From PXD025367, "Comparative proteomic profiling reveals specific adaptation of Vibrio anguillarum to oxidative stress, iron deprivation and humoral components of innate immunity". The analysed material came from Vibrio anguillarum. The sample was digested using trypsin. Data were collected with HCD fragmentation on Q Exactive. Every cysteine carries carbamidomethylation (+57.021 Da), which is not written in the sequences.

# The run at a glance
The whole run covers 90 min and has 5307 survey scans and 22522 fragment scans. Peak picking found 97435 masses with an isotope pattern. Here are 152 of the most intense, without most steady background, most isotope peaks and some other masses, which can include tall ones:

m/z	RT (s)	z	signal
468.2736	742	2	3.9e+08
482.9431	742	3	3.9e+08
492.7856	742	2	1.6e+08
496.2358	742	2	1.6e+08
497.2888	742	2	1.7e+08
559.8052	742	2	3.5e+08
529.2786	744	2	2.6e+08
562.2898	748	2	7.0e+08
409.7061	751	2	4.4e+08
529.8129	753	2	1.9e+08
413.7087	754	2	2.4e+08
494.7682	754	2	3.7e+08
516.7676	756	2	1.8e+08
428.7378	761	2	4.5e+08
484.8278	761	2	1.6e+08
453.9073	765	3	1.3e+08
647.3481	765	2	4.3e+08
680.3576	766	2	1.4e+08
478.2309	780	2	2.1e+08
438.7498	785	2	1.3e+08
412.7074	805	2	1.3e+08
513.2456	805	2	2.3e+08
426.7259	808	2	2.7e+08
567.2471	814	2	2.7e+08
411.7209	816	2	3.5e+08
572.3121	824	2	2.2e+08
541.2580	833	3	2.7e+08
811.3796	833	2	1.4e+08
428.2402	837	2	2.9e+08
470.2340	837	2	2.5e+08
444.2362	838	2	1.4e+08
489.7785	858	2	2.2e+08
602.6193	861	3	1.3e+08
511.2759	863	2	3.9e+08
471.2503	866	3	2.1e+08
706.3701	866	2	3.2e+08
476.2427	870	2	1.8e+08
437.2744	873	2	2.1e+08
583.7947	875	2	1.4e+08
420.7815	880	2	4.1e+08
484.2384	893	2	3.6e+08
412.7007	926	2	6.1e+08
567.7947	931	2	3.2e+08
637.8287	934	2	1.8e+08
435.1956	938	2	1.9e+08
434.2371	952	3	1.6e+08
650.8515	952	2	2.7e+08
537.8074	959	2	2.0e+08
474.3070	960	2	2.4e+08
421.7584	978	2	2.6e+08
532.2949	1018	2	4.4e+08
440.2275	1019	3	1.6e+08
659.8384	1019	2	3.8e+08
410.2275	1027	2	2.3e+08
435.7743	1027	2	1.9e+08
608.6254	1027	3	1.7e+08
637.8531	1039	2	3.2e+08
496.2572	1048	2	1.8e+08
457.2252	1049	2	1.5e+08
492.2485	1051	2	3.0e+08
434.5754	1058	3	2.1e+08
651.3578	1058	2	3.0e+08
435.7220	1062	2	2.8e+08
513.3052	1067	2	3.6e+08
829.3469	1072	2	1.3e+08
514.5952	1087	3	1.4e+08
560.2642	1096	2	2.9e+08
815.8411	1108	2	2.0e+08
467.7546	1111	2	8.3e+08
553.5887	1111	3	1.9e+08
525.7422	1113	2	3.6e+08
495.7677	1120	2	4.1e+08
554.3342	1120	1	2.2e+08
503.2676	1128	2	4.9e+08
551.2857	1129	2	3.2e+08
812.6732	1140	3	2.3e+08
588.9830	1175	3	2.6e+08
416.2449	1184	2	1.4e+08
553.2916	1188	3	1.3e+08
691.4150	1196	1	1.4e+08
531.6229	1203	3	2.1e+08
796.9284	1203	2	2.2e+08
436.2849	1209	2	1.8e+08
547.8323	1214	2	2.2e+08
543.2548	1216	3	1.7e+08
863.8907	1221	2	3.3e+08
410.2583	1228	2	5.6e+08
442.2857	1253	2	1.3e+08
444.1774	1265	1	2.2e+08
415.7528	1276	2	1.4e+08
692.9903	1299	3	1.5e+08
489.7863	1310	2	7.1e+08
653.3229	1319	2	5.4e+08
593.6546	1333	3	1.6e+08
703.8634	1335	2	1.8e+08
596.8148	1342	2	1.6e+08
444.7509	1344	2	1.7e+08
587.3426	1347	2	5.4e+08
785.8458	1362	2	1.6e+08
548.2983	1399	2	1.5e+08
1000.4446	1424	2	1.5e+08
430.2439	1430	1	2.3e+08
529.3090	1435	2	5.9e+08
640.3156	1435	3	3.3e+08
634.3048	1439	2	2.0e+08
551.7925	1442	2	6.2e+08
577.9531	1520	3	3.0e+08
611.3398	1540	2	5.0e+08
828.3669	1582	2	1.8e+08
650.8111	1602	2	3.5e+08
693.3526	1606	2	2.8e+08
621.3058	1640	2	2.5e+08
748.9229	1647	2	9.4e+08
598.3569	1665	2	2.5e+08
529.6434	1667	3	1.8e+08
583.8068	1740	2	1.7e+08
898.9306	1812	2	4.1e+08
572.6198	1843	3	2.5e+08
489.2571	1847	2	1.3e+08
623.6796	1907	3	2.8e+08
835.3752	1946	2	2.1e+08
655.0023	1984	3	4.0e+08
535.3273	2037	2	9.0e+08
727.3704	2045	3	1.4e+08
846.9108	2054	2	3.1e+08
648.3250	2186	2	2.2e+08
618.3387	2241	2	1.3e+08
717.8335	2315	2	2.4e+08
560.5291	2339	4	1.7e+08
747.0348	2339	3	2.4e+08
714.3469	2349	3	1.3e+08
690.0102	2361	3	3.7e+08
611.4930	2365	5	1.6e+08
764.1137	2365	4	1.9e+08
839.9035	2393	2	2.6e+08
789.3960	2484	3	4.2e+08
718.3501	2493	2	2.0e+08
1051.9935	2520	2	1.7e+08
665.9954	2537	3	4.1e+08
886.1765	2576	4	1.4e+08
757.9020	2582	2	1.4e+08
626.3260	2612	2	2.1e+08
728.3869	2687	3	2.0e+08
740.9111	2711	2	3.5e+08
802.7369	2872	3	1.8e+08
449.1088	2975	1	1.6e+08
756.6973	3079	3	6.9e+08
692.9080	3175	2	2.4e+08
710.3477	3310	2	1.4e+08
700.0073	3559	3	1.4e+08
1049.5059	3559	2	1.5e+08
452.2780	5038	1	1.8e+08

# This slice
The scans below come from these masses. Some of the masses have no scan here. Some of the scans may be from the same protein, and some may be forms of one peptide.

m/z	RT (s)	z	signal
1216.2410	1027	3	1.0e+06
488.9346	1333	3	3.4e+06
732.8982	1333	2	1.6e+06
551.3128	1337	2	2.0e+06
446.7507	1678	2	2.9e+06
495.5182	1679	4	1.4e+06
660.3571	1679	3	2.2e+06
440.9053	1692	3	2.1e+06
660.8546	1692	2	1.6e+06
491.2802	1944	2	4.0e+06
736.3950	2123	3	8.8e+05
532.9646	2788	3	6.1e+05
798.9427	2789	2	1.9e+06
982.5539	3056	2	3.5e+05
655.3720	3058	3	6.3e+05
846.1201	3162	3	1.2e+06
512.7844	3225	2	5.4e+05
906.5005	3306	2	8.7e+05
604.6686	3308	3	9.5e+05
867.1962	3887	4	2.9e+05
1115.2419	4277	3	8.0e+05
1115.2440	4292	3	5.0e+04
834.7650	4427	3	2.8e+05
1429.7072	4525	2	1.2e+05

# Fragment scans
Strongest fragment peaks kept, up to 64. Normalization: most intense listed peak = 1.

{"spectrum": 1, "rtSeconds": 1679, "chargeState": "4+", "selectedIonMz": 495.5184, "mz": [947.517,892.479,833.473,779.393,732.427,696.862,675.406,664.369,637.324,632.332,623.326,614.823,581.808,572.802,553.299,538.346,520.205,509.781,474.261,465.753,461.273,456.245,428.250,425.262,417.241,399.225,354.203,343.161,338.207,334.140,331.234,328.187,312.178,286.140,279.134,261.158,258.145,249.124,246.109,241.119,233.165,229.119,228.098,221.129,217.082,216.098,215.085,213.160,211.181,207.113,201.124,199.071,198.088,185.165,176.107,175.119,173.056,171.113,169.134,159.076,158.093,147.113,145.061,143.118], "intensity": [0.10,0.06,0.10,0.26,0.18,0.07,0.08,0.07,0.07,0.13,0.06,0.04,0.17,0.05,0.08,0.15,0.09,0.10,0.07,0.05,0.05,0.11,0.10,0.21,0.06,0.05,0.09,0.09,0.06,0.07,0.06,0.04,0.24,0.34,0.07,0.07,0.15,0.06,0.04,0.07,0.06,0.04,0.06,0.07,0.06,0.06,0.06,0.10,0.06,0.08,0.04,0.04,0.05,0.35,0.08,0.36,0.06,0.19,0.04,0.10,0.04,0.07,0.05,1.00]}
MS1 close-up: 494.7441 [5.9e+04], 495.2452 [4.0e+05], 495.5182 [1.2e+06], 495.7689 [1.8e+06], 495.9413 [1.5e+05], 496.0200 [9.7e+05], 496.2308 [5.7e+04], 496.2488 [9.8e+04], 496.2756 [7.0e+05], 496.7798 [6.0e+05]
Peak labels: a2 at 143.118 | int(GS) at 145.061 | y1-17 at 158.093 | int(TG) at 159.076 | b2 at 171.113 | int(DG) at 173.056 | y1 at 175.119 | int(NT-18) at 198.088 | int(ID-28) at 201.124 | int(NT) at 216.098 | int(FT-28) at 221.129 | int(TGS-18) at 228.098 | int(ID) at 229.119 | int(LF-28) at 233.165 | int(TGS) at 246.109 | int(FT) at 249.124 | a3 at 258.145 | int(LF) at 261.158 | b3 at 286.140 | y2 at 312.178 | y5(2+) at 338.207 | b4 at 343.161 | int(IDGL) at 399.225 | y7(2+) at 417.241 | y3 at 425.262 | a5 at 428.250 | b5 at 456.245 | y8-17(2+) at 465.753 | y8(2+) at 474.261 | y9(2+) at 509.781 | y4 at 538.346 | y10(2+) at 553.299 | y11-18(2+) at 572.802 | y11(2+) at 581.808 | y12-18(2+) at 623.326 | y12(2+) at 632.332 | y5 at 675.406 | y13-18(2+) at 696.862 | y6 at 732.427 | y7 at 833.473 | y8 at 947.517
Hits:
1. GIDGLLFTGSANTGHLLHR 99%

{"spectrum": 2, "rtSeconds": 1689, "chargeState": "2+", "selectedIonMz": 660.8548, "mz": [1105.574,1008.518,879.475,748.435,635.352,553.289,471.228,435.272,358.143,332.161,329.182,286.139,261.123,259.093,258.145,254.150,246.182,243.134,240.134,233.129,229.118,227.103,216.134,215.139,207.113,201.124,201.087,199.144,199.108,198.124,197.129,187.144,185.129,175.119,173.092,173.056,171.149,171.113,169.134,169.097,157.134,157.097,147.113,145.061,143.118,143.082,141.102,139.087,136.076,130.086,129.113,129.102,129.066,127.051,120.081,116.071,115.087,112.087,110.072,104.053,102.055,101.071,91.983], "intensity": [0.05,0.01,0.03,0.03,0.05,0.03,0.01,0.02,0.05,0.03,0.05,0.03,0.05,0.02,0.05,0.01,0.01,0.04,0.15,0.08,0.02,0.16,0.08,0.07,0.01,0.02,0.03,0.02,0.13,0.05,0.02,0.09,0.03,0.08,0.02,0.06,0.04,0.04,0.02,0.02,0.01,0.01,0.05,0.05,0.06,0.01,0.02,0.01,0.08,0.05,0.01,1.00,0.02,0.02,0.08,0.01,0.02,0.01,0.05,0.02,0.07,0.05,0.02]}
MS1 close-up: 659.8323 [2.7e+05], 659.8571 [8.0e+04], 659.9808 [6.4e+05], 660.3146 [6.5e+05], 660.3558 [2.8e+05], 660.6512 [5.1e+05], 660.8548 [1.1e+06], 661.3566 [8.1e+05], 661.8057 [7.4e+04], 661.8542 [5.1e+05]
Peak labels: E immonium at 102.055 | M immonium at 104.053 | R-17 immonium at 112.087 | F immonium at 120.081 | R immonium at 129.113 | y1 at 175.119 | b2-18 at 198.124 | b2-17 at 199.108 | b2 at 216.134 | y3 at 435.272 | y9(2+) at 553.289 | y5 at 635.352 | y6 at 748.435 | y7 at 879.475 | y8 at 1008.518 | y9 at 1105.574
Hits:
1. SKPEMLAELFR 99%

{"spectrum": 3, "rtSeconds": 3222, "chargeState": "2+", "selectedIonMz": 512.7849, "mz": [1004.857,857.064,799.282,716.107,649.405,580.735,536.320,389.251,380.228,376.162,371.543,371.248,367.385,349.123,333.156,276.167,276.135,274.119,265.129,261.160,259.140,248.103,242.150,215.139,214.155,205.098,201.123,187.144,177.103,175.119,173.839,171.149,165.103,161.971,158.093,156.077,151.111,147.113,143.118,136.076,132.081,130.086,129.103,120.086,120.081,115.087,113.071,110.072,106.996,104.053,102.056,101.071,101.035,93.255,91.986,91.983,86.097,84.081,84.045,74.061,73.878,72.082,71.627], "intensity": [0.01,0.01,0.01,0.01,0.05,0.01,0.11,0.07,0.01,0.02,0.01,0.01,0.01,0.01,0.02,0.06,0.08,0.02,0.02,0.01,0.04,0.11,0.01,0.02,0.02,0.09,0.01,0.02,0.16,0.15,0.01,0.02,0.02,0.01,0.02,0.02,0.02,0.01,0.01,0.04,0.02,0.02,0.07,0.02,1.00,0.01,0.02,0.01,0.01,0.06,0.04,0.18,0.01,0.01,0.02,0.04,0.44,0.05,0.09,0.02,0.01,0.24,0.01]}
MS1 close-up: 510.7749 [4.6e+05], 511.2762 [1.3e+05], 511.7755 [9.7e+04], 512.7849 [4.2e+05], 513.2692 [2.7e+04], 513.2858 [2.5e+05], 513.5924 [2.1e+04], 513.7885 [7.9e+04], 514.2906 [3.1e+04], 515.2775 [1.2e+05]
Peak labels: T immonium at 74.061 | Q-17 immonium at 84.045 | L/I immonium at 86.097 | b1 at 101.035 | Q immonium at 101.071 | F immonium at 120.081 | y1-17 at 158.093 | y1 at 175.119 | int(IT-28) at 187.144 | int(QL-28) at 214.155 | int(IT) at 215.139 | int(QL) at 242.150 | b2 at 248.103 | y2-17 at 259.140 | int(LF) at 261.160 | int(FQ) at 276.135 | y2 at 276.167 | b3 at 376.162 | y6-18(2+) at 380.228 | y3 at 389.251 | y4 at 536.320 | y5 at 649.405
Hits:
1. (+43.01)-GFQLFITR 90%

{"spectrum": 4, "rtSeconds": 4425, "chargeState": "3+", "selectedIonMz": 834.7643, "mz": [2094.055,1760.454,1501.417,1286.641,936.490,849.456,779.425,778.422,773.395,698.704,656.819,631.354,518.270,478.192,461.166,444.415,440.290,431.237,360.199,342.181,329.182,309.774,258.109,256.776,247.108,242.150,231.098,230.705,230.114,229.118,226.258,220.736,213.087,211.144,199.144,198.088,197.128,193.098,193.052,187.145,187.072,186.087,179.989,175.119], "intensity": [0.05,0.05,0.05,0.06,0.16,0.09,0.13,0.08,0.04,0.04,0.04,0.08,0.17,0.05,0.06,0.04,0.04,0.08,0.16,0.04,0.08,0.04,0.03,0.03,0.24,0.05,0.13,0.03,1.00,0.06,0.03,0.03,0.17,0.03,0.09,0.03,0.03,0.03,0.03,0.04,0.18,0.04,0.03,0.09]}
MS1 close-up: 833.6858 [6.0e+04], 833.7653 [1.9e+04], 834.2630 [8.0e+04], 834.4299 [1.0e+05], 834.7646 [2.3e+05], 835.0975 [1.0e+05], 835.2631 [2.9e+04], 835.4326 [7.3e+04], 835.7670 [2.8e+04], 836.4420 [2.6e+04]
Peak labels: y1 at 175.119 | int(AAV) at 242.150 | int(DAA) at 258.109 | int(IQS) at 329.182 | y3 at 360.199 | y4 at 431.237 | b4-17 at 461.166 | b4 at 478.192 | y5 at 518.270 | y6 at 631.354 | y7 at 778.422 | y7 isotope at 779.425 | y8 at 849.456 | y9 at 936.490
Hits:
1. QYGELDAAVYTIIQSAFLSAGQR selected as M+1 90%

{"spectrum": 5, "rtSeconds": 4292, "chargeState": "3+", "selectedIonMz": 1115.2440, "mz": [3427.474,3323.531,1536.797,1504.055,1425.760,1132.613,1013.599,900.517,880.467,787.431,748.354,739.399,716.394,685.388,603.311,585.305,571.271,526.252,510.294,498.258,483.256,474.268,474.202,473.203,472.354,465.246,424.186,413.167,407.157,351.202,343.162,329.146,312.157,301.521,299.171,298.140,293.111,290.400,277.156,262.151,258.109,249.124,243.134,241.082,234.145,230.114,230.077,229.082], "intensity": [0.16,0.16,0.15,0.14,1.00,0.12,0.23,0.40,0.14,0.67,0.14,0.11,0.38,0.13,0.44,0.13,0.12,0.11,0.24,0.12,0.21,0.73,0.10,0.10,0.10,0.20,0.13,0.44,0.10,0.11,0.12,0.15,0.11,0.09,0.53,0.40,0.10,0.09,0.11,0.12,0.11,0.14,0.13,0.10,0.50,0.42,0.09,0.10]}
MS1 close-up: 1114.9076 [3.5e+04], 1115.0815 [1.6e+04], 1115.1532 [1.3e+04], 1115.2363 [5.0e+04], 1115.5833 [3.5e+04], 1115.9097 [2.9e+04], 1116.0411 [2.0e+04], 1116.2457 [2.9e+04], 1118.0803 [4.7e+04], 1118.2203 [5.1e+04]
Peak labels: int(QE-28) at 230.114 | int(LE) at 243.134 | int(QE) at 258.109 | int(EPA) at 298.140 | b3 at 299.171 | int(AQE) at 329.146 | int(PAED) at 413.167 | y4 at 474.268 | b5-18 at 483.256 | int(PAEDL) at 526.252 | y5-18 at 585.305 | y5 at 603.311 | b7 at 685.388 | y6 at 716.394 | y7 at 787.431 | y8 at 900.517 | y9 at 1013.599 | y13 at 1425.760 | y14-18 at 1536.797
Hits:
1. NALTTIALAQEESFEGLEPAEDLLALEGLER selected as M+1 90%

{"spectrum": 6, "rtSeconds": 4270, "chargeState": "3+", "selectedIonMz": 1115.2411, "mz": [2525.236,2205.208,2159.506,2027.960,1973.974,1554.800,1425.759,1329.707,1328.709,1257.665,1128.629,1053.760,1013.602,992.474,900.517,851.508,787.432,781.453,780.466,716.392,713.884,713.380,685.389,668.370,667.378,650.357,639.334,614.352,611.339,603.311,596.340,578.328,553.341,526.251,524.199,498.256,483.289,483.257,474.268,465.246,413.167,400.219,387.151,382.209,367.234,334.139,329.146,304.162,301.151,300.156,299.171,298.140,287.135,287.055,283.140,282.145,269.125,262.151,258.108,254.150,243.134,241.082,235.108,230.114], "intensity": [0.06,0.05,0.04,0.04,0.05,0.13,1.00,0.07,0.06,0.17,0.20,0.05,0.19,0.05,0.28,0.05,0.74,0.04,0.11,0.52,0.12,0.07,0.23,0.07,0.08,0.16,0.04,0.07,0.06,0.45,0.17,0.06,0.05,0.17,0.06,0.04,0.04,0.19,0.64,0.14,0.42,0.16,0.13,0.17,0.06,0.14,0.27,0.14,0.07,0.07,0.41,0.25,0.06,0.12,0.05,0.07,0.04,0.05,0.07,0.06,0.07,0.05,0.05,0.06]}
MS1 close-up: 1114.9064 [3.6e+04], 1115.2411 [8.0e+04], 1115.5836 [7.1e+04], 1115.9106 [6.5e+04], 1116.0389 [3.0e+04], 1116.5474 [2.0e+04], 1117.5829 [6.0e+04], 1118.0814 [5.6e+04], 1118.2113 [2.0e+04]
Peak labels: int(QE-28) at 230.114 | int(SF) at 235.108 | int(LE) at 243.134 | int(QE) at 258.108 | b3-17 at 282.145 | y2-17 at 287.135 | int(EPA) at 298.140 | b3 at 299.171 | int(EGL) at 300.156 | y2 at 304.162 | int(AQE) at 329.146 | int(FEG) at 334.139 | b4-18 at 382.209 | int(QEE) at 387.151 | b4 at 400.219 | int(PAED) at 413.167 | y4 at 474.268 | b5-18 at 483.257 | int(PAEDL) at 526.251 | b6-18 at 596.340 | y5 at 603.311 | b6 at 614.352 | int(PAEDLL) at 639.334 | b7-18 at 667.378 | b7 at 685.389 | y13(2+) at 713.380 | y13(2+) isotope at 713.884 | y6 at 716.392 | b8-18 at 780.466 | b8-17 at 781.453 | y7 at 787.432 | y8 at 900.517 | y9 at 1013.602 | y10 at 1128.629 | y11 at 1257.665 | y12 at 1328.709 | y12 isotope at 1329.707 | y13 at 1425.759 | y14 at 1554.800
Hits:
1. NALTTIALAQEESFEGLEPAEDLLALEGLER selected as M+1 98%

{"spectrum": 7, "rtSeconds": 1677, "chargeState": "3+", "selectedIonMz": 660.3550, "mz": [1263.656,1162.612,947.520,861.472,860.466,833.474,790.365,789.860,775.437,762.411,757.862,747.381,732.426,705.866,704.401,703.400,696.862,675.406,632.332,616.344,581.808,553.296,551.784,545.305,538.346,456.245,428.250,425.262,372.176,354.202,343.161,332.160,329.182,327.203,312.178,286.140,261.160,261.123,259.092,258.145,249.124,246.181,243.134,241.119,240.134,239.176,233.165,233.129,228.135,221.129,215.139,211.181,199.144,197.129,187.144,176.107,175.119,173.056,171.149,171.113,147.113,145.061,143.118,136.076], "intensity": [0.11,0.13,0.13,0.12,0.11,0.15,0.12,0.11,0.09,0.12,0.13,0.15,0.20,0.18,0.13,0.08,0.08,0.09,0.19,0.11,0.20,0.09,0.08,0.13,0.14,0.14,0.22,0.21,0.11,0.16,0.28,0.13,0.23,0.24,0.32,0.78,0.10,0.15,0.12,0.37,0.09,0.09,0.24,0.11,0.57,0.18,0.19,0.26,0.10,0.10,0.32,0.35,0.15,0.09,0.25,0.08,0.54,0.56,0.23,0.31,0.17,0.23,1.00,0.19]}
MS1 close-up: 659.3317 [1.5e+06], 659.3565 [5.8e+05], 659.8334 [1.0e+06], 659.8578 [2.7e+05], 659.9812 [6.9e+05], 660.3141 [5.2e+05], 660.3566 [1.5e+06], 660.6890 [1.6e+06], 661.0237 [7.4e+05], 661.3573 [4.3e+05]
Same neutral mass as scan 1, at another charge and at about the same time. Recurring here: scan 1's y4, y5, y6, y7, y8, y10(2+), y11(2+) and y12(2+).
Peak labels: a2 at 143.118 | int(GS) at 145.061 | b2 at 171.113 | int(DG) at 173.056 | y1 at 175.119 | int(FT-28) at 221.129 | int(FT) at 249.124 | a3 at 258.145 | y4-17(2+) at 261.160 | b3 at 286.140 | y2 at 312.178 | b4 at 343.161 | y3 at 425.262 | a5 at 428.250 | b5 at 456.245 | y4 at 538.346 | y10(2+) at 553.296 | y11(2+) at 581.808 | y12(2+) at 632.332 | y5 at 675.406 | y13-18(2+) at 696.862 | y13(2+) at 705.866 | y6 at 732.426 | y14(2+) at 762.411 | y7 at 833.474 | y8 at 947.520 | y11 at 1162.612 | y12 at 1263.656
Hits:
1. GIDGLLFTGSANTGHLLHR 99%

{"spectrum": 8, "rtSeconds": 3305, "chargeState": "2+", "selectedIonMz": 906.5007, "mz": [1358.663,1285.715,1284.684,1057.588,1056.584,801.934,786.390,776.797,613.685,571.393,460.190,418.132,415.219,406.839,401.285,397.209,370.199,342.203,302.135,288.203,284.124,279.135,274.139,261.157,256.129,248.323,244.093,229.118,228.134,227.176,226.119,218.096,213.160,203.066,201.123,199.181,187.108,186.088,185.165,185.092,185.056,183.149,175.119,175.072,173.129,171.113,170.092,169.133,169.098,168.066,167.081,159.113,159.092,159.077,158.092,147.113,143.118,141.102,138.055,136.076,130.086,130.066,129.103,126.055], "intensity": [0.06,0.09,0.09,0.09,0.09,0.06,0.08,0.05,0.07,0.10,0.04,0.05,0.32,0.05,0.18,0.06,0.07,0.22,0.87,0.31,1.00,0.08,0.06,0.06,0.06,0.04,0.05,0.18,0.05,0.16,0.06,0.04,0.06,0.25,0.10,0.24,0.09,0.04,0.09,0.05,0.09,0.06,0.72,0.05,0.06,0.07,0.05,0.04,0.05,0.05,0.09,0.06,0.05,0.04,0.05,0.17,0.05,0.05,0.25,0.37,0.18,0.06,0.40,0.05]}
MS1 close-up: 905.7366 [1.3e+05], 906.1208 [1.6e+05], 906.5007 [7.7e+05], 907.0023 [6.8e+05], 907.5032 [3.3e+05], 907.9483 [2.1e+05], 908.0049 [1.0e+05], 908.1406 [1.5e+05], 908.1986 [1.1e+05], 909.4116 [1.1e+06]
Peak labels: int(LG-28) at 143.118 | y1-17 at 158.092 | int(SV-28) at 159.113 | int(SV-18) at 169.098 | int(LG) at 171.113 | a2 at 175.072 | y1 at 175.119 | b2-18 at 185.056 | int(VI-28) at 185.165 | int(NA) at 186.088 | int(SV) at 187.108 | int(IL-28) at 199.181 | int(LD-28) at 201.123 | b2 at 203.066 | int(VI) at 213.160 | int(IL) at 227.176 | int(LD) at 229.118 | a3 at 274.139 | b3-18 at 284.124 | y2 at 288.203 | b3 at 302.135 | int(ILD) at 342.203 | b4-18 at 397.209 | y3 at 401.285 | b4 at 415.219 | y5 at 571.393 | y10 at 1056.584 | y10 isotope at 1057.588 | y12 at 1284.684
Hits:
1. DSVILDLGNNAEAVILR 99%

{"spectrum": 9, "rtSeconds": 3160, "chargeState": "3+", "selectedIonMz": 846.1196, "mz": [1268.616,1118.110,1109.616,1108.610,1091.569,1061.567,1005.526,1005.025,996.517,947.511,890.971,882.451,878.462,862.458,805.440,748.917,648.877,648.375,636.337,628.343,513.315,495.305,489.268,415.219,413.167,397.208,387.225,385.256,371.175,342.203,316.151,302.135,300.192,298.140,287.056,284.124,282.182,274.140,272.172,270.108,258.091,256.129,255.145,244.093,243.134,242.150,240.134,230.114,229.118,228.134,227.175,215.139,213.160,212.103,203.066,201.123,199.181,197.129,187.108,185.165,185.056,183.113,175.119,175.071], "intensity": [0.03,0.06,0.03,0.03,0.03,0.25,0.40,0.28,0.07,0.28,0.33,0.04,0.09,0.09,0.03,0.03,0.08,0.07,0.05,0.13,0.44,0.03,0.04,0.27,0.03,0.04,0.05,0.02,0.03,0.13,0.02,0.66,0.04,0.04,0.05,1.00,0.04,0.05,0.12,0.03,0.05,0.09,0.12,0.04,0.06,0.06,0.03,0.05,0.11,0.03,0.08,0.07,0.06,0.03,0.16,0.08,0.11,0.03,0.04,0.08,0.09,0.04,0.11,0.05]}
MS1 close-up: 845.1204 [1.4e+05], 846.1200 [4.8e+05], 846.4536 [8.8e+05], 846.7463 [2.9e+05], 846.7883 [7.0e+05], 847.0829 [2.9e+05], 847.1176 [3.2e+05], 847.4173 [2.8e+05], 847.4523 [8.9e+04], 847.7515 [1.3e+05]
Compared with scan 8, the neutral mass is about 724.35 Da heavier. Recurring here: that scan's b2, b3, b4 and y1.
Peak labels: a2 at 175.071 | y1 at 175.119 | b2-18 at 185.056 | int(VI-28) at 185.165 | int(SV) at 187.108 | int(IL-28) at 199.181 | int(LD-28) at 201.123 | b2 at 203.066 | int(VI) at 213.160 | int(IL) at 227.175 | int(LD) at 229.118 | int(QL) at 242.150 | int(DQ) at 244.093 | y2-17 at 255.145 | y2 at 272.172 | a3 at 274.140 | int(SVI-18) at 282.182 | b3-18 at 284.124 | int(SVI) at 300.192 | b3 at 302.135 | int(ILD) at 342.203 | y3 at 385.256 | a4 at 387.225 | b4-18 at 397.208 | b4 at 415.219 | y4-18 at 495.305 | y4 at 513.315 | y5 at 628.343 | y11(2+) at 648.375 | y11(2+) isotope at 648.877 | y14(2+) at 805.440 | y15(2+) at 862.458 | y7-17 at 882.451 | y16(2+) at 890.971 | y17(2+) at 947.511 | y18-17(2+) at 996.517 | y18(2+) at 1005.025 | y18(2+) isotope at 1005.526 | y19(2+) at 1061.567 | y9-17 at 1108.610 | y9-17 isotope at 1109.616 | y20(2+) at 1118.110
Hits:
1. DSVILDLGNNAEAVILRDDQLPR 99%
Likely also present: LENGEEFEVGTELNVELFNEVK, 3+, precursor 846.74. Ions: b2 at 243.134 | y4 at 489.268 | y5 at 636.337 | y7 at 878.462 | y9 at 1091.569

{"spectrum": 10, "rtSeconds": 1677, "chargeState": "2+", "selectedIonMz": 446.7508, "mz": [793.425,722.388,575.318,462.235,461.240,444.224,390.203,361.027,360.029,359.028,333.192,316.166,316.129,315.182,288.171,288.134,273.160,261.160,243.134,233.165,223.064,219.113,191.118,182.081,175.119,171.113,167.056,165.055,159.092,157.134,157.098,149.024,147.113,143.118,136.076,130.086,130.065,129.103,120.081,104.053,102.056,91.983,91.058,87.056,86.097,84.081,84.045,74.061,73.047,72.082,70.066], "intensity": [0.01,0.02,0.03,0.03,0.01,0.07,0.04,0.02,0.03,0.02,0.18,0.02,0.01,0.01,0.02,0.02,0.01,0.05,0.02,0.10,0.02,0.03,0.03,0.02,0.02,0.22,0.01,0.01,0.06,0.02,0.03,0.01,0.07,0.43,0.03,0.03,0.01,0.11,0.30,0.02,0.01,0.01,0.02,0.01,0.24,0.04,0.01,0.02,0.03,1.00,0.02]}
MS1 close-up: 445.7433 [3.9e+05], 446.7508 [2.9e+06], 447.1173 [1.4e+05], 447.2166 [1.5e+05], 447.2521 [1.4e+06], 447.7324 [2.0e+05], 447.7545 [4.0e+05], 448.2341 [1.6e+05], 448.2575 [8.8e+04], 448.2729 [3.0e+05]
Peak labels: V immonium at 72.082 | E-18 immonium at 84.045 | K-17 immonium at 84.081 | L/I immonium at 86.097 | E immonium at 102.056 | F immonium at 120.081 | y1-18 at 129.103 | y1-17 at 130.086 | a2 at 143.118 | y1 at 147.113 | W immonium at 159.092 | b2 at 171.113 | int(AF-28) at 191.118 | int(AF) at 219.113 | int(FI-28) at 233.165 | int(IE) at 243.134 | int(FI) at 261.160 | int(EW-28) at 288.134 | y2-18 at 315.182 | int(EW) at 316.129 | y2-17 at 316.166 | y2 at 333.192 | int(FIE) at 390.203 | y3-18 at 444.224 | int(AFIE) at 461.240 | y3 at 462.235 | y4 at 575.318 | y5 at 722.388 | y6 at 793.425
Hits:
1. VAFIEWK 99%

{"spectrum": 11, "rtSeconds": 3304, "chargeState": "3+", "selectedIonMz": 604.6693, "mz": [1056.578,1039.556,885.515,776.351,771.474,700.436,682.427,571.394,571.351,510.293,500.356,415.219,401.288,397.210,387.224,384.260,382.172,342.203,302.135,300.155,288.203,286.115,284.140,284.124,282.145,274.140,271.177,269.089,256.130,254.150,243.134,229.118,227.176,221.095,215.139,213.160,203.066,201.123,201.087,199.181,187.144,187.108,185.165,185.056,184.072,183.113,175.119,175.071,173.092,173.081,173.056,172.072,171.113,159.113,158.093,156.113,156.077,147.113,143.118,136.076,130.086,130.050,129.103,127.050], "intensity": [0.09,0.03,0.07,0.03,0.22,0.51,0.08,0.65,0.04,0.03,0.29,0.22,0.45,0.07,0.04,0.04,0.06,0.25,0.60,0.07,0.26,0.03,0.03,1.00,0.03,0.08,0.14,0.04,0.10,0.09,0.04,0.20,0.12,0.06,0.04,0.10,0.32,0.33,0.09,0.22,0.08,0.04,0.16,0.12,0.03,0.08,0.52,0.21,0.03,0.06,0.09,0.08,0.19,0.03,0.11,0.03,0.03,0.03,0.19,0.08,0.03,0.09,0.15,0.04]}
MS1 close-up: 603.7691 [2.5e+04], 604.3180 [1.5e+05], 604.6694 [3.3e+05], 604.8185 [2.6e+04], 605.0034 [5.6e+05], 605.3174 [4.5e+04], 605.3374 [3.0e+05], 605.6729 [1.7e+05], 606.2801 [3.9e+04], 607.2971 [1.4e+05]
Same neutral mass as scan 8, in a different charge state and at about the same time. Recurring here: scan 8's b2, b3, b4, y1, y2, y3, y5 and y10.
Peak labels: int(LG-28) at 143.118 | y1-17 at 158.093 | int(SV-28) at 159.113 | int(LG) at 171.113 | int(GN) at 172.072 | int(AE-28) at 173.092 | a2 at 175.071 | y1 at 175.119 | b2-18 at 185.056 | int(VI-28) at 185.165 | int(SV) at 187.108 | int(IL-28) at 199.181 | int(AE) at 201.087 | int(LD-28) at 201.123 | b2 at 203.066 | int(VI) at 213.160 | int(IL) at 227.176 | int(LD) at 229.118 | y2-17 at 271.177 | a3 at 274.140 | int(EAV-18) at 282.145 | b3-18 at 284.124 | int(GNN) at 286.115 | y2 at 288.203 | int(EAV) at 300.155 | b3 at 302.135 | int(ILD) at 342.203 | y3-17 at 384.260 | a4 at 387.224 | b4-18 at 397.210 | y3 at 401.288 | b4 at 415.219 | y4 at 500.356 | b5-18 at 510.293 | y5 at 571.394 | y6-18 at 682.427 | y6 at 700.436 | y7 at 771.474 | y8 at 885.515 | y10-17 at 1039.556 | y10 at 1056.578
Hits:
1. DSVILDLGNNAEAVILR 99%

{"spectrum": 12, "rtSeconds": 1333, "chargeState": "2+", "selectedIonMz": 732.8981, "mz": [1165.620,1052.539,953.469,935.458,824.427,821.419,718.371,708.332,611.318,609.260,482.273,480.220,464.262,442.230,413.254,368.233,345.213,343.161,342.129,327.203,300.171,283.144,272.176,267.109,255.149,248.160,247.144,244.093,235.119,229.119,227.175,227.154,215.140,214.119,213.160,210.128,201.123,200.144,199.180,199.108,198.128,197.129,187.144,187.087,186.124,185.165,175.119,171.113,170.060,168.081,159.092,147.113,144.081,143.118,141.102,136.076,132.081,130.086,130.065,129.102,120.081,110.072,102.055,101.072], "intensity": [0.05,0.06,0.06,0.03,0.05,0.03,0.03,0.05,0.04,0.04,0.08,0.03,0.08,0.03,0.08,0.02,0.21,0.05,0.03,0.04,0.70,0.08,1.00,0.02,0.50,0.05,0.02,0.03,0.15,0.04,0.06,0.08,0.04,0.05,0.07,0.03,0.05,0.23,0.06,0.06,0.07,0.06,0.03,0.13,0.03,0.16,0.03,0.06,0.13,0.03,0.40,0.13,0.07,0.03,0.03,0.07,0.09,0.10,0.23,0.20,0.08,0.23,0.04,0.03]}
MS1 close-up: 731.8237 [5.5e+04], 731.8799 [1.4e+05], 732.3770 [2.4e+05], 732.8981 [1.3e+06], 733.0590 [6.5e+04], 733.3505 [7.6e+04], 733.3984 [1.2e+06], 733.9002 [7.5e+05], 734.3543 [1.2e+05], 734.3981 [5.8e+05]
Peak labels: E immonium at 102.055 | H immonium at 110.072 | y1-18 at 129.102 | y1-17 at 130.086 | y1 at 147.113 | W immonium at 159.092 | int(PT-28) at 171.113 | int(IV-28) at 185.165 | int(NV-28) at 186.124 | int(PT) at 199.108 | int(LI-28) at 199.180 | int(VE-28) at 201.123 | int(IV) at 213.160 | int(NV) at 214.119 | int(LI) at 227.175 | int(VE) at 229.119 | int(HP) at 235.119 | int(EN) at 244.093 | y2 at 248.160 | int(EH) at 267.109 | a2 at 272.176 | b2 at 300.171 | y3-18 at 327.203 | int(VEN) at 343.161 | y3 at 345.213 | b3 at 413.254 | int(VENV) at 442.230 | y4-18 at 464.262 | int(NVEH) at 480.220 | y4 at 482.273 | y5 at 611.318 | y7 at 824.427 | y8-18 at 935.458 | y8 at 953.469 | y9 at 1052.539 | y10 at 1165.620
Hits:
1. WLIVENVEHPTK 99%

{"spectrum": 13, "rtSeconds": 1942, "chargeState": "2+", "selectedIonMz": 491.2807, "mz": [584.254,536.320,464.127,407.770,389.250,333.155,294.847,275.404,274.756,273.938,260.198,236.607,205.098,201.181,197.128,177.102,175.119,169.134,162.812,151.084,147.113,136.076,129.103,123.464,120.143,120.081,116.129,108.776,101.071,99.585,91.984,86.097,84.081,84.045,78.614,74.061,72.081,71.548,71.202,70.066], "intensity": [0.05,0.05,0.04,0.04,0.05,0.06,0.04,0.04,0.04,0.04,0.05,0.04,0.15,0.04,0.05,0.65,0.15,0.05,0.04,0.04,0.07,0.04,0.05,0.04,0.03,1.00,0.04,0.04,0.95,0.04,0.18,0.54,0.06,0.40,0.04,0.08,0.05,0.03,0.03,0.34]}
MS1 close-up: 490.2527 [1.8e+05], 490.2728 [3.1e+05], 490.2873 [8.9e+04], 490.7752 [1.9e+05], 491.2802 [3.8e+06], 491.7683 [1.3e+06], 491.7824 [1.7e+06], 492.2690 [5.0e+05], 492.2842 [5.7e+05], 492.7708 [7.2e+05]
Relative to scan 3, the neutral mass is about 43.01 Da lighter. Shared peaks include that scan's y1, y3 and y4. Moved by the same mass: that scan's b2 to 205.098, b3 to 333.155.
Peak labels: T immonium at 74.061 | Q-17 immonium at 84.045 | L/I immonium at 86.097 | Q immonium at 101.071 | F immonium at 120.081 | y1 at 175.119 | a2 at 177.102 | b2 at 205.098 | b3 at 333.155 | y3 at 389.250 | y4 at 536.320
Hits:
1. GFQLFITR 95%

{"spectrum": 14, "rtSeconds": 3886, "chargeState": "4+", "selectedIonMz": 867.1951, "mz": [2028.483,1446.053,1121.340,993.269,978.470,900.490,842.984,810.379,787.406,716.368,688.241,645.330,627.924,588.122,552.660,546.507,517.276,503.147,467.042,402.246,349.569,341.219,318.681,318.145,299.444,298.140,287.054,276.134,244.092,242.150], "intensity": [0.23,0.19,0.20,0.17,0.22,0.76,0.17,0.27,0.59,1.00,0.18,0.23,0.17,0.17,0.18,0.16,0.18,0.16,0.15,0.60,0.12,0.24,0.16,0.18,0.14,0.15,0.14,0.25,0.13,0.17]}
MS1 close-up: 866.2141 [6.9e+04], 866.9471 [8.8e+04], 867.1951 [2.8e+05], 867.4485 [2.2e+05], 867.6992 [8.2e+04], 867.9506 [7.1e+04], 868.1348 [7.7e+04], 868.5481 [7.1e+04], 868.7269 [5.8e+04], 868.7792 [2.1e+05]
Peak labels: int(QI) at 242.150 | int(QD) at 244.092 | int(QF) at 276.134 | int(AEP) at 298.140 | y3 at 402.246 | y4 at 517.276 | y5 at 645.330 | y6 at 716.368 | y7 at 787.406 | b7 at 810.379 | y8 at 900.490 | b9 at 978.470
Hits:
1. IDHPFAEPAPFMGPQISQAAAQFILAAQDNLR selected as M+1 90%

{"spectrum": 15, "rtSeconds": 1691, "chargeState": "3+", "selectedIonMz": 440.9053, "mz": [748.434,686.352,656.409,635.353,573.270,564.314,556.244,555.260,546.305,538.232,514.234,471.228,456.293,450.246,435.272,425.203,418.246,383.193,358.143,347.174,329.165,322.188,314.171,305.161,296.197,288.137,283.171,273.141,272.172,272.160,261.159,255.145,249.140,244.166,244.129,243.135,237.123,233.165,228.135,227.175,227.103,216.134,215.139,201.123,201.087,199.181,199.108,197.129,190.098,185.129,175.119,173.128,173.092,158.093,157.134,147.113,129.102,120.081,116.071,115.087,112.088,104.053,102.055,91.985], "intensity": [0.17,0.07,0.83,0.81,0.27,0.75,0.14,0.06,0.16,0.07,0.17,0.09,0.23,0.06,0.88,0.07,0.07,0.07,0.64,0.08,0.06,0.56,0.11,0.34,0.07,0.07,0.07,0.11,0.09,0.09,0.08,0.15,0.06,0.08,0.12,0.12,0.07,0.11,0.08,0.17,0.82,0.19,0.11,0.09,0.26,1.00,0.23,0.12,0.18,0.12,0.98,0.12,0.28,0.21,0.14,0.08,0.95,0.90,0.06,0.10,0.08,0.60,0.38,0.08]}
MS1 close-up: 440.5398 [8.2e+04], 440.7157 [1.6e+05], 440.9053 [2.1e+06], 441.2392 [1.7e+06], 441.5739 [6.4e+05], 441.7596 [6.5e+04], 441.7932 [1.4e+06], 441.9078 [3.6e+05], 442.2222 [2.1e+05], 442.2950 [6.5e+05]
The same neutral mass as scan 2, at another charge and at about the same time. The peaks in common include that scan's b2, y1, y3, y5 and y6.
Peak labels: E immonium at 102.055 | M immonium at 104.053 | R-17 immonium at 112.088 | F immonium at 120.081 | int(LA-28) at 157.134 | y1-17 at 158.093 | int(AE-28) at 173.092 | y1 at 175.119 | int(LA) at 185.129 | b2-17 at 199.108 | int(AE) at 201.087 | int(EL-28) at 215.139 | b2 at 216.134 | int(PE) at 227.103 | int(LF-28) at 233.165 | int(EL) at 243.135 | int(LF) at 261.159 | y2-17 at 305.161 | int(LAE) at 314.171 | y2 at 322.188 | int(PEM) at 358.143 | y3-17 at 418.246 | b4-17 at 425.203 | y3 at 435.272 | int(PEML) at 471.228 | y4-18 at 546.305 | b5-18 at 555.260 | b5-17 at 556.244 | y4 at 564.314 | b5 at 573.270 | y5 at 635.353 | b6 at 686.352 | y6 at 748.434
Hits:
1. SKPEMLAELFR 95%

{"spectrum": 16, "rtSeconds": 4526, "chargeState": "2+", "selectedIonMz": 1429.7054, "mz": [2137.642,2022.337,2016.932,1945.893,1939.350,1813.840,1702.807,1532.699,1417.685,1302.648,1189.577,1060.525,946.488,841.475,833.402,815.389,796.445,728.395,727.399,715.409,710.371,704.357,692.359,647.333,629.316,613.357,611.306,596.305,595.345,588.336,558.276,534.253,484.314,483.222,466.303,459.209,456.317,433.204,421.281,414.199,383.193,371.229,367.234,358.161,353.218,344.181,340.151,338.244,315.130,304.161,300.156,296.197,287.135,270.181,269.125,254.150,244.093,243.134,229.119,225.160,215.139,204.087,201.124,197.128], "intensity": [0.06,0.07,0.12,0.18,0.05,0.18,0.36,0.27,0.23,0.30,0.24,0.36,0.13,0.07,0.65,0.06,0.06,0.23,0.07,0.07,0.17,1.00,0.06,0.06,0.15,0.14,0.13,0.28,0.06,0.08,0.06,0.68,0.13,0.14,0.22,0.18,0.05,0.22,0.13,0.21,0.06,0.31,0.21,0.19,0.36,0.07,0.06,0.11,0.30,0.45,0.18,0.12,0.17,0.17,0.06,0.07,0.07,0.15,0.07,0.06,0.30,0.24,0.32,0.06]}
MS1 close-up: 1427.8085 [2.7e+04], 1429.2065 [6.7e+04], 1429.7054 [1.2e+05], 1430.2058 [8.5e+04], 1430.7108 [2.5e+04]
Peak labels: int(TL-18) at 197.128 | int(VT) at 201.124 | int(TL) at 215.139 | int(DL) at 229.119 | int(LE) at 243.134 | int(DQ) at 244.093 | b3 at 270.181 | y2-17 at 287.135 | int(DLA) at 300.156 | y2 at 304.161 | int(ADQ) at 315.130 | int(LED-18) at 340.151 | int(TLE) at 344.181 | b4-18 at 353.218 | int(LED) at 358.161 | b4 at 371.229 | int(DQGI) at 414.199 | y3 at 433.204 | a5 at 456.317 | int(TLED) at 459.209 | b5-18 at 466.303 | b5 at 484.314 | y4 at 534.253 | b6-18 at 595.345 | b6 at 613.357 | y5-18 at 629.316 | y5 at 647.333 | y6 at 704.357 | b7-18 at 710.371 | b7 at 728.395 | y7-18 at 815.389 | y7 at 833.402 | b8 at 841.475 | y8 at 946.488 | y9 at 1060.525 | y10 at 1189.577 | y11 at 1302.648 | y12 at 1417.685 | y13 at 1532.699 | y15 at 1702.807 | y16-17 at 1813.840 | y17 at 1945.893 | y18 at 2016.932
Hits:
1. GIVTLEDLADQGIDDLENIEGLTEER selected as M+1 99%

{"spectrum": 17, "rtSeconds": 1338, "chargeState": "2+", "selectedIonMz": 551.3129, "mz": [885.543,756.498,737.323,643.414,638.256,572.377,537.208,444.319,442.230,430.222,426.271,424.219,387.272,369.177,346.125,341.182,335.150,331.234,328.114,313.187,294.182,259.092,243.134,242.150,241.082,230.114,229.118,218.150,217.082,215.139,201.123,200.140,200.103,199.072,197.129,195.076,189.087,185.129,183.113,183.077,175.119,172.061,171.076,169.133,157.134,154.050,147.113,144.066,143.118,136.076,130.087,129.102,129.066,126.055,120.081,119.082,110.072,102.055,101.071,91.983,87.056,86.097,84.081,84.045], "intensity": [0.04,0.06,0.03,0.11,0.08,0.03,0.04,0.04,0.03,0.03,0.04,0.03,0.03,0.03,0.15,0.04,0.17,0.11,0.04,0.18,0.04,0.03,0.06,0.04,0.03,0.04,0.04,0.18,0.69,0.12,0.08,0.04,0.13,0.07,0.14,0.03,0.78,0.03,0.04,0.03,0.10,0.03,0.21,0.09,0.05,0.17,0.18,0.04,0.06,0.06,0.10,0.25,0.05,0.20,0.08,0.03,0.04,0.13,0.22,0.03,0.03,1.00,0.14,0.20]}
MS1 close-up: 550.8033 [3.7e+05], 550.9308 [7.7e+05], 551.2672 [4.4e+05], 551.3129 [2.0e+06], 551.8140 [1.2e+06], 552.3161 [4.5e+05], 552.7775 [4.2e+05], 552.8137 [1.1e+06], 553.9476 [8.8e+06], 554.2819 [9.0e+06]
Peak labels: E-18 immonium at 84.045 | K-17 immonium at 84.081 | L/I immonium at 86.097 | Q immonium at 101.071 | E immonium at 102.055 | y1-18 at 129.102 | y1-17 at 130.087 | y1 at 147.113 | int(LA-28) at 157.134 | int(LA) at 185.129 | a2 at 189.087 | b2-18 at 199.072 | int(AQ) at 200.103 | y2-18 at 200.140 | y2-17 at 201.123 | int(EL-28) at 215.139 | b2 at 217.082 | y2 at 218.150 | int(EE-18) at 241.082 | int(QI) at 242.150 | int(EL) at 243.134 | int(EE) at 259.092 | int(LAQ) at 313.187 | b3-18 at 328.114 | y3 at 331.234 | b3 at 346.125 | int(LAQI) at 426.271 | int(ELAQ) at 442.230 | y4 at 444.319 | y5 at 572.377 | y6 at 643.414 | y7 at 756.498 | y8 at 885.543
Hits:
1. SEELAQIIAK 99%

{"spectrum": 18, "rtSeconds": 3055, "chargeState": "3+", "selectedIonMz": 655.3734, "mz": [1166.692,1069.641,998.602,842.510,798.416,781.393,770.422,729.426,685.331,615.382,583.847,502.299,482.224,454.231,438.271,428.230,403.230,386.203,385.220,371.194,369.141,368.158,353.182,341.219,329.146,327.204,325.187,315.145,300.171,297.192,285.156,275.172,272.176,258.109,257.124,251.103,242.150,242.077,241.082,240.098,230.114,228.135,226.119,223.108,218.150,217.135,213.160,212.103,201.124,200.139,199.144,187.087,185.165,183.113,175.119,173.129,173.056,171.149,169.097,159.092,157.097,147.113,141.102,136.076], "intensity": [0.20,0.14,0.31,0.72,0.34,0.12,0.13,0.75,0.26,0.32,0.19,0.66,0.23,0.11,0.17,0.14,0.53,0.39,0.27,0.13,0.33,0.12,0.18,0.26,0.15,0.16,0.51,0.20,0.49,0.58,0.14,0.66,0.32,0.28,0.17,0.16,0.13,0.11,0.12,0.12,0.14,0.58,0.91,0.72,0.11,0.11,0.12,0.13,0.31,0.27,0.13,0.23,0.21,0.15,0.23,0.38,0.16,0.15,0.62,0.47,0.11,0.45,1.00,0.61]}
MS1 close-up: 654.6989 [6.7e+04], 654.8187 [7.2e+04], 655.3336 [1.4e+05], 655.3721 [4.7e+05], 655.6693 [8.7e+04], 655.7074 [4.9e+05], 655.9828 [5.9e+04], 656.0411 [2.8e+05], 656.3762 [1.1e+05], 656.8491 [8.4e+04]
Peak labels: int(PA-28) at 141.102 | y1 at 147.113 | int(GV) at 157.097 | W immonium at 159.092 | int(PA) at 169.097 | int(VL-28) at 185.165 | y2-18 at 200.139 | y2-17 at 201.124 | int(VL) at 213.160 | y2 at 218.150 | int(PAG) at 226.119 | int(LN) at 228.135 | int(QE-28) at 230.114 | int(QE-18) at 240.098 | int(AGL) at 242.150 | int(QGA) at 257.124 | int(QE) at 258.109 | a2 at 272.176 | y3 at 275.172 | int(VQG) at 285.156 | b2 at 300.171 | int(WQ) at 315.145 | int(PAGV) at 325.187 | int(VLN) at 327.204 | int(QEA) at 329.146 | int(LNL) at 341.219 | int(EAGL) at 371.194 | y4-18 at 385.220 | y4-17 at 386.203 | y4 at 403.230 | b3 at 428.230 | int(PAGVL) at 438.271 | y5 at 502.299 | y12(2+) at 583.847 | y6 at 615.382 | b6 at 685.331 | y7 at 729.426 | a7 at 770.422 | b7-17 at 781.393 | b7 at 798.416 | y8 at 842.510 | y10 at 998.602 | y11 at 1069.641 | y12 at 1166.692
Hits:
1. LWQEAGLPAGVLNLVQGAK 99%

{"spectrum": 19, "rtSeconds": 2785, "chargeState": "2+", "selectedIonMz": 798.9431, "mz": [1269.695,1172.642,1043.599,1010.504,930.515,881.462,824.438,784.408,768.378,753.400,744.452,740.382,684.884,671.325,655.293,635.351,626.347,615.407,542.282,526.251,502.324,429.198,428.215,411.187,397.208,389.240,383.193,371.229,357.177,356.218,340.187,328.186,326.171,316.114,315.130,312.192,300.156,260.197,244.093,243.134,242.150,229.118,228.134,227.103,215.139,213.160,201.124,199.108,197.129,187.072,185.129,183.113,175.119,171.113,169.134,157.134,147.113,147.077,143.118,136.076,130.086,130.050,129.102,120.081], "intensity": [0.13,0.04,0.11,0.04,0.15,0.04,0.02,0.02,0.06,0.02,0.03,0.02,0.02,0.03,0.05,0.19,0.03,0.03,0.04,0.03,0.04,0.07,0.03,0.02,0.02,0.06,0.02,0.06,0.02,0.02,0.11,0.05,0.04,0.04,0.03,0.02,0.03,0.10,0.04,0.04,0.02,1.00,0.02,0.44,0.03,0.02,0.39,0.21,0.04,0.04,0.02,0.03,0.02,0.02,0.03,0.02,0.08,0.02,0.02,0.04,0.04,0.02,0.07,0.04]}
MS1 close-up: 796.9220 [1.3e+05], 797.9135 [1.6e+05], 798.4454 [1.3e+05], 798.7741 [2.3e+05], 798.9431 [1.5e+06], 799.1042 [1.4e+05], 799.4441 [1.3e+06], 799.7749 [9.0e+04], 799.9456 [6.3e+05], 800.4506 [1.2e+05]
Peak labels: y1-18 at 129.102 | y1-17 at 130.086 | int(IG-28) at 143.118 | y1 at 147.113 | int(VP-28) at 169.134 | int(IG) at 171.113 | int(GE) at 187.072 | int(VP) at 197.129 | int(PE-28) at 199.108 | a2 at 201.124 | int(EI-28) at 215.139 | int(PE) at 227.103 | b2 at 229.118 | int(EI) at 243.134 | y2 at 260.197 | int(EIG) at 300.156 | int(GEE) at 316.114 | int(EVP) at 326.171 | b3 at 328.186 | int(PEI) at 340.187 | int(ELI) at 356.218 | y3-18 at 371.229 | y3 at 389.240 | int(PEIG) at 397.208 | int(EIGE) at 429.198 | y4 at 502.324 | int(PEIGE) at 526.251 | y5 at 615.407 | y11-18(2+) at 626.347 | y11(2+) at 635.351 | int(PEIGEE) at 655.293 | y12(2+) at 684.884 | y6 at 744.452 | y8 at 930.515 | y9 at 1043.599 | y10 at 1172.642 | y11 at 1269.695
Hits:
1. VEVPEIGEELIELK 99%

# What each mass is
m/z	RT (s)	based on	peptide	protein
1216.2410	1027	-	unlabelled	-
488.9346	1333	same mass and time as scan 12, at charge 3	WLIVENVEHPTK	nusA
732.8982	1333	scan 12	WLIVENVEHPTK	nusA
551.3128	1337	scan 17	SEELAQIIAK	astD
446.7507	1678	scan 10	VAFIEWK	astD
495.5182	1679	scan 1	GIDGLLFTGSANTGHLLHR	astD
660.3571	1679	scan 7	GIDGLLFTGSANTGHLLHR	astD
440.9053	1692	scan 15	SKPEMLAELFR	nusA
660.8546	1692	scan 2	SKPEMLAELFR	nusA
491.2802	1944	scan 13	GFQLFITR	nusA
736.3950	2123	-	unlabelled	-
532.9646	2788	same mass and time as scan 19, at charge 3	VEVPEIGEELIELK	nusA
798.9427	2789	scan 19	VEVPEIGEELIELK	nusA
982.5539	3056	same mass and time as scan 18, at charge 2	LWQEAGLPAGVLNLVQGAK	astD
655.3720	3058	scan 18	LWQEAGLPAGVLNLVQGAK	astD
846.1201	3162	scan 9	DSVILDLGNNAEAVILRDDQLPR	nusA
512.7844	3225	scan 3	(+43.01)-GFQLFITR	nusA
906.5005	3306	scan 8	DSVILDLGNNAEAVILR	nusA
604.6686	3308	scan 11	DSVILDLGNNAEAVILR	nusA
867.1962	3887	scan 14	IDHPFAEPAPFMGPQISQAAAQFILAAQDNLR selected as M+1	astD
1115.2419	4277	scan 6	NALTTIALAQEESFEGLEPAEDLLALEGLER selected as M+1	nusA
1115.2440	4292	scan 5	NALTTIALAQEESFEGLEPAEDLLALEGLER selected as M+1	nusA
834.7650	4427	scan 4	QYGELDAAVYTIIQSAFLSAGQR selected as M+1	astD
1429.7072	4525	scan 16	GIVTLEDLADQGIDDLENIEGLTEER selected as M+1	nusA

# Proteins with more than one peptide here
- Scans 1, 4, 7, 10, 14, 17 and 18: 6 peptides of N-succinylglutamate 5-semialdehyde dehydrogenase (astD, A0A289GEU6). These scans cover residues 48-54, 76-85, 183-201, 212-230, 255-277 and 308-339 of its 485 residues.
- Scans 2, 3, 5, 6, 8, 9, 11, 12, 13, 15, 16 and 19: 8 peptides of Transcription termination/antitermination protein NusA (nusA, A0A191W1R1). These scans cover residues 62-73, 148-170, 192-224, 412-442 and 452-477 of its 495 residues.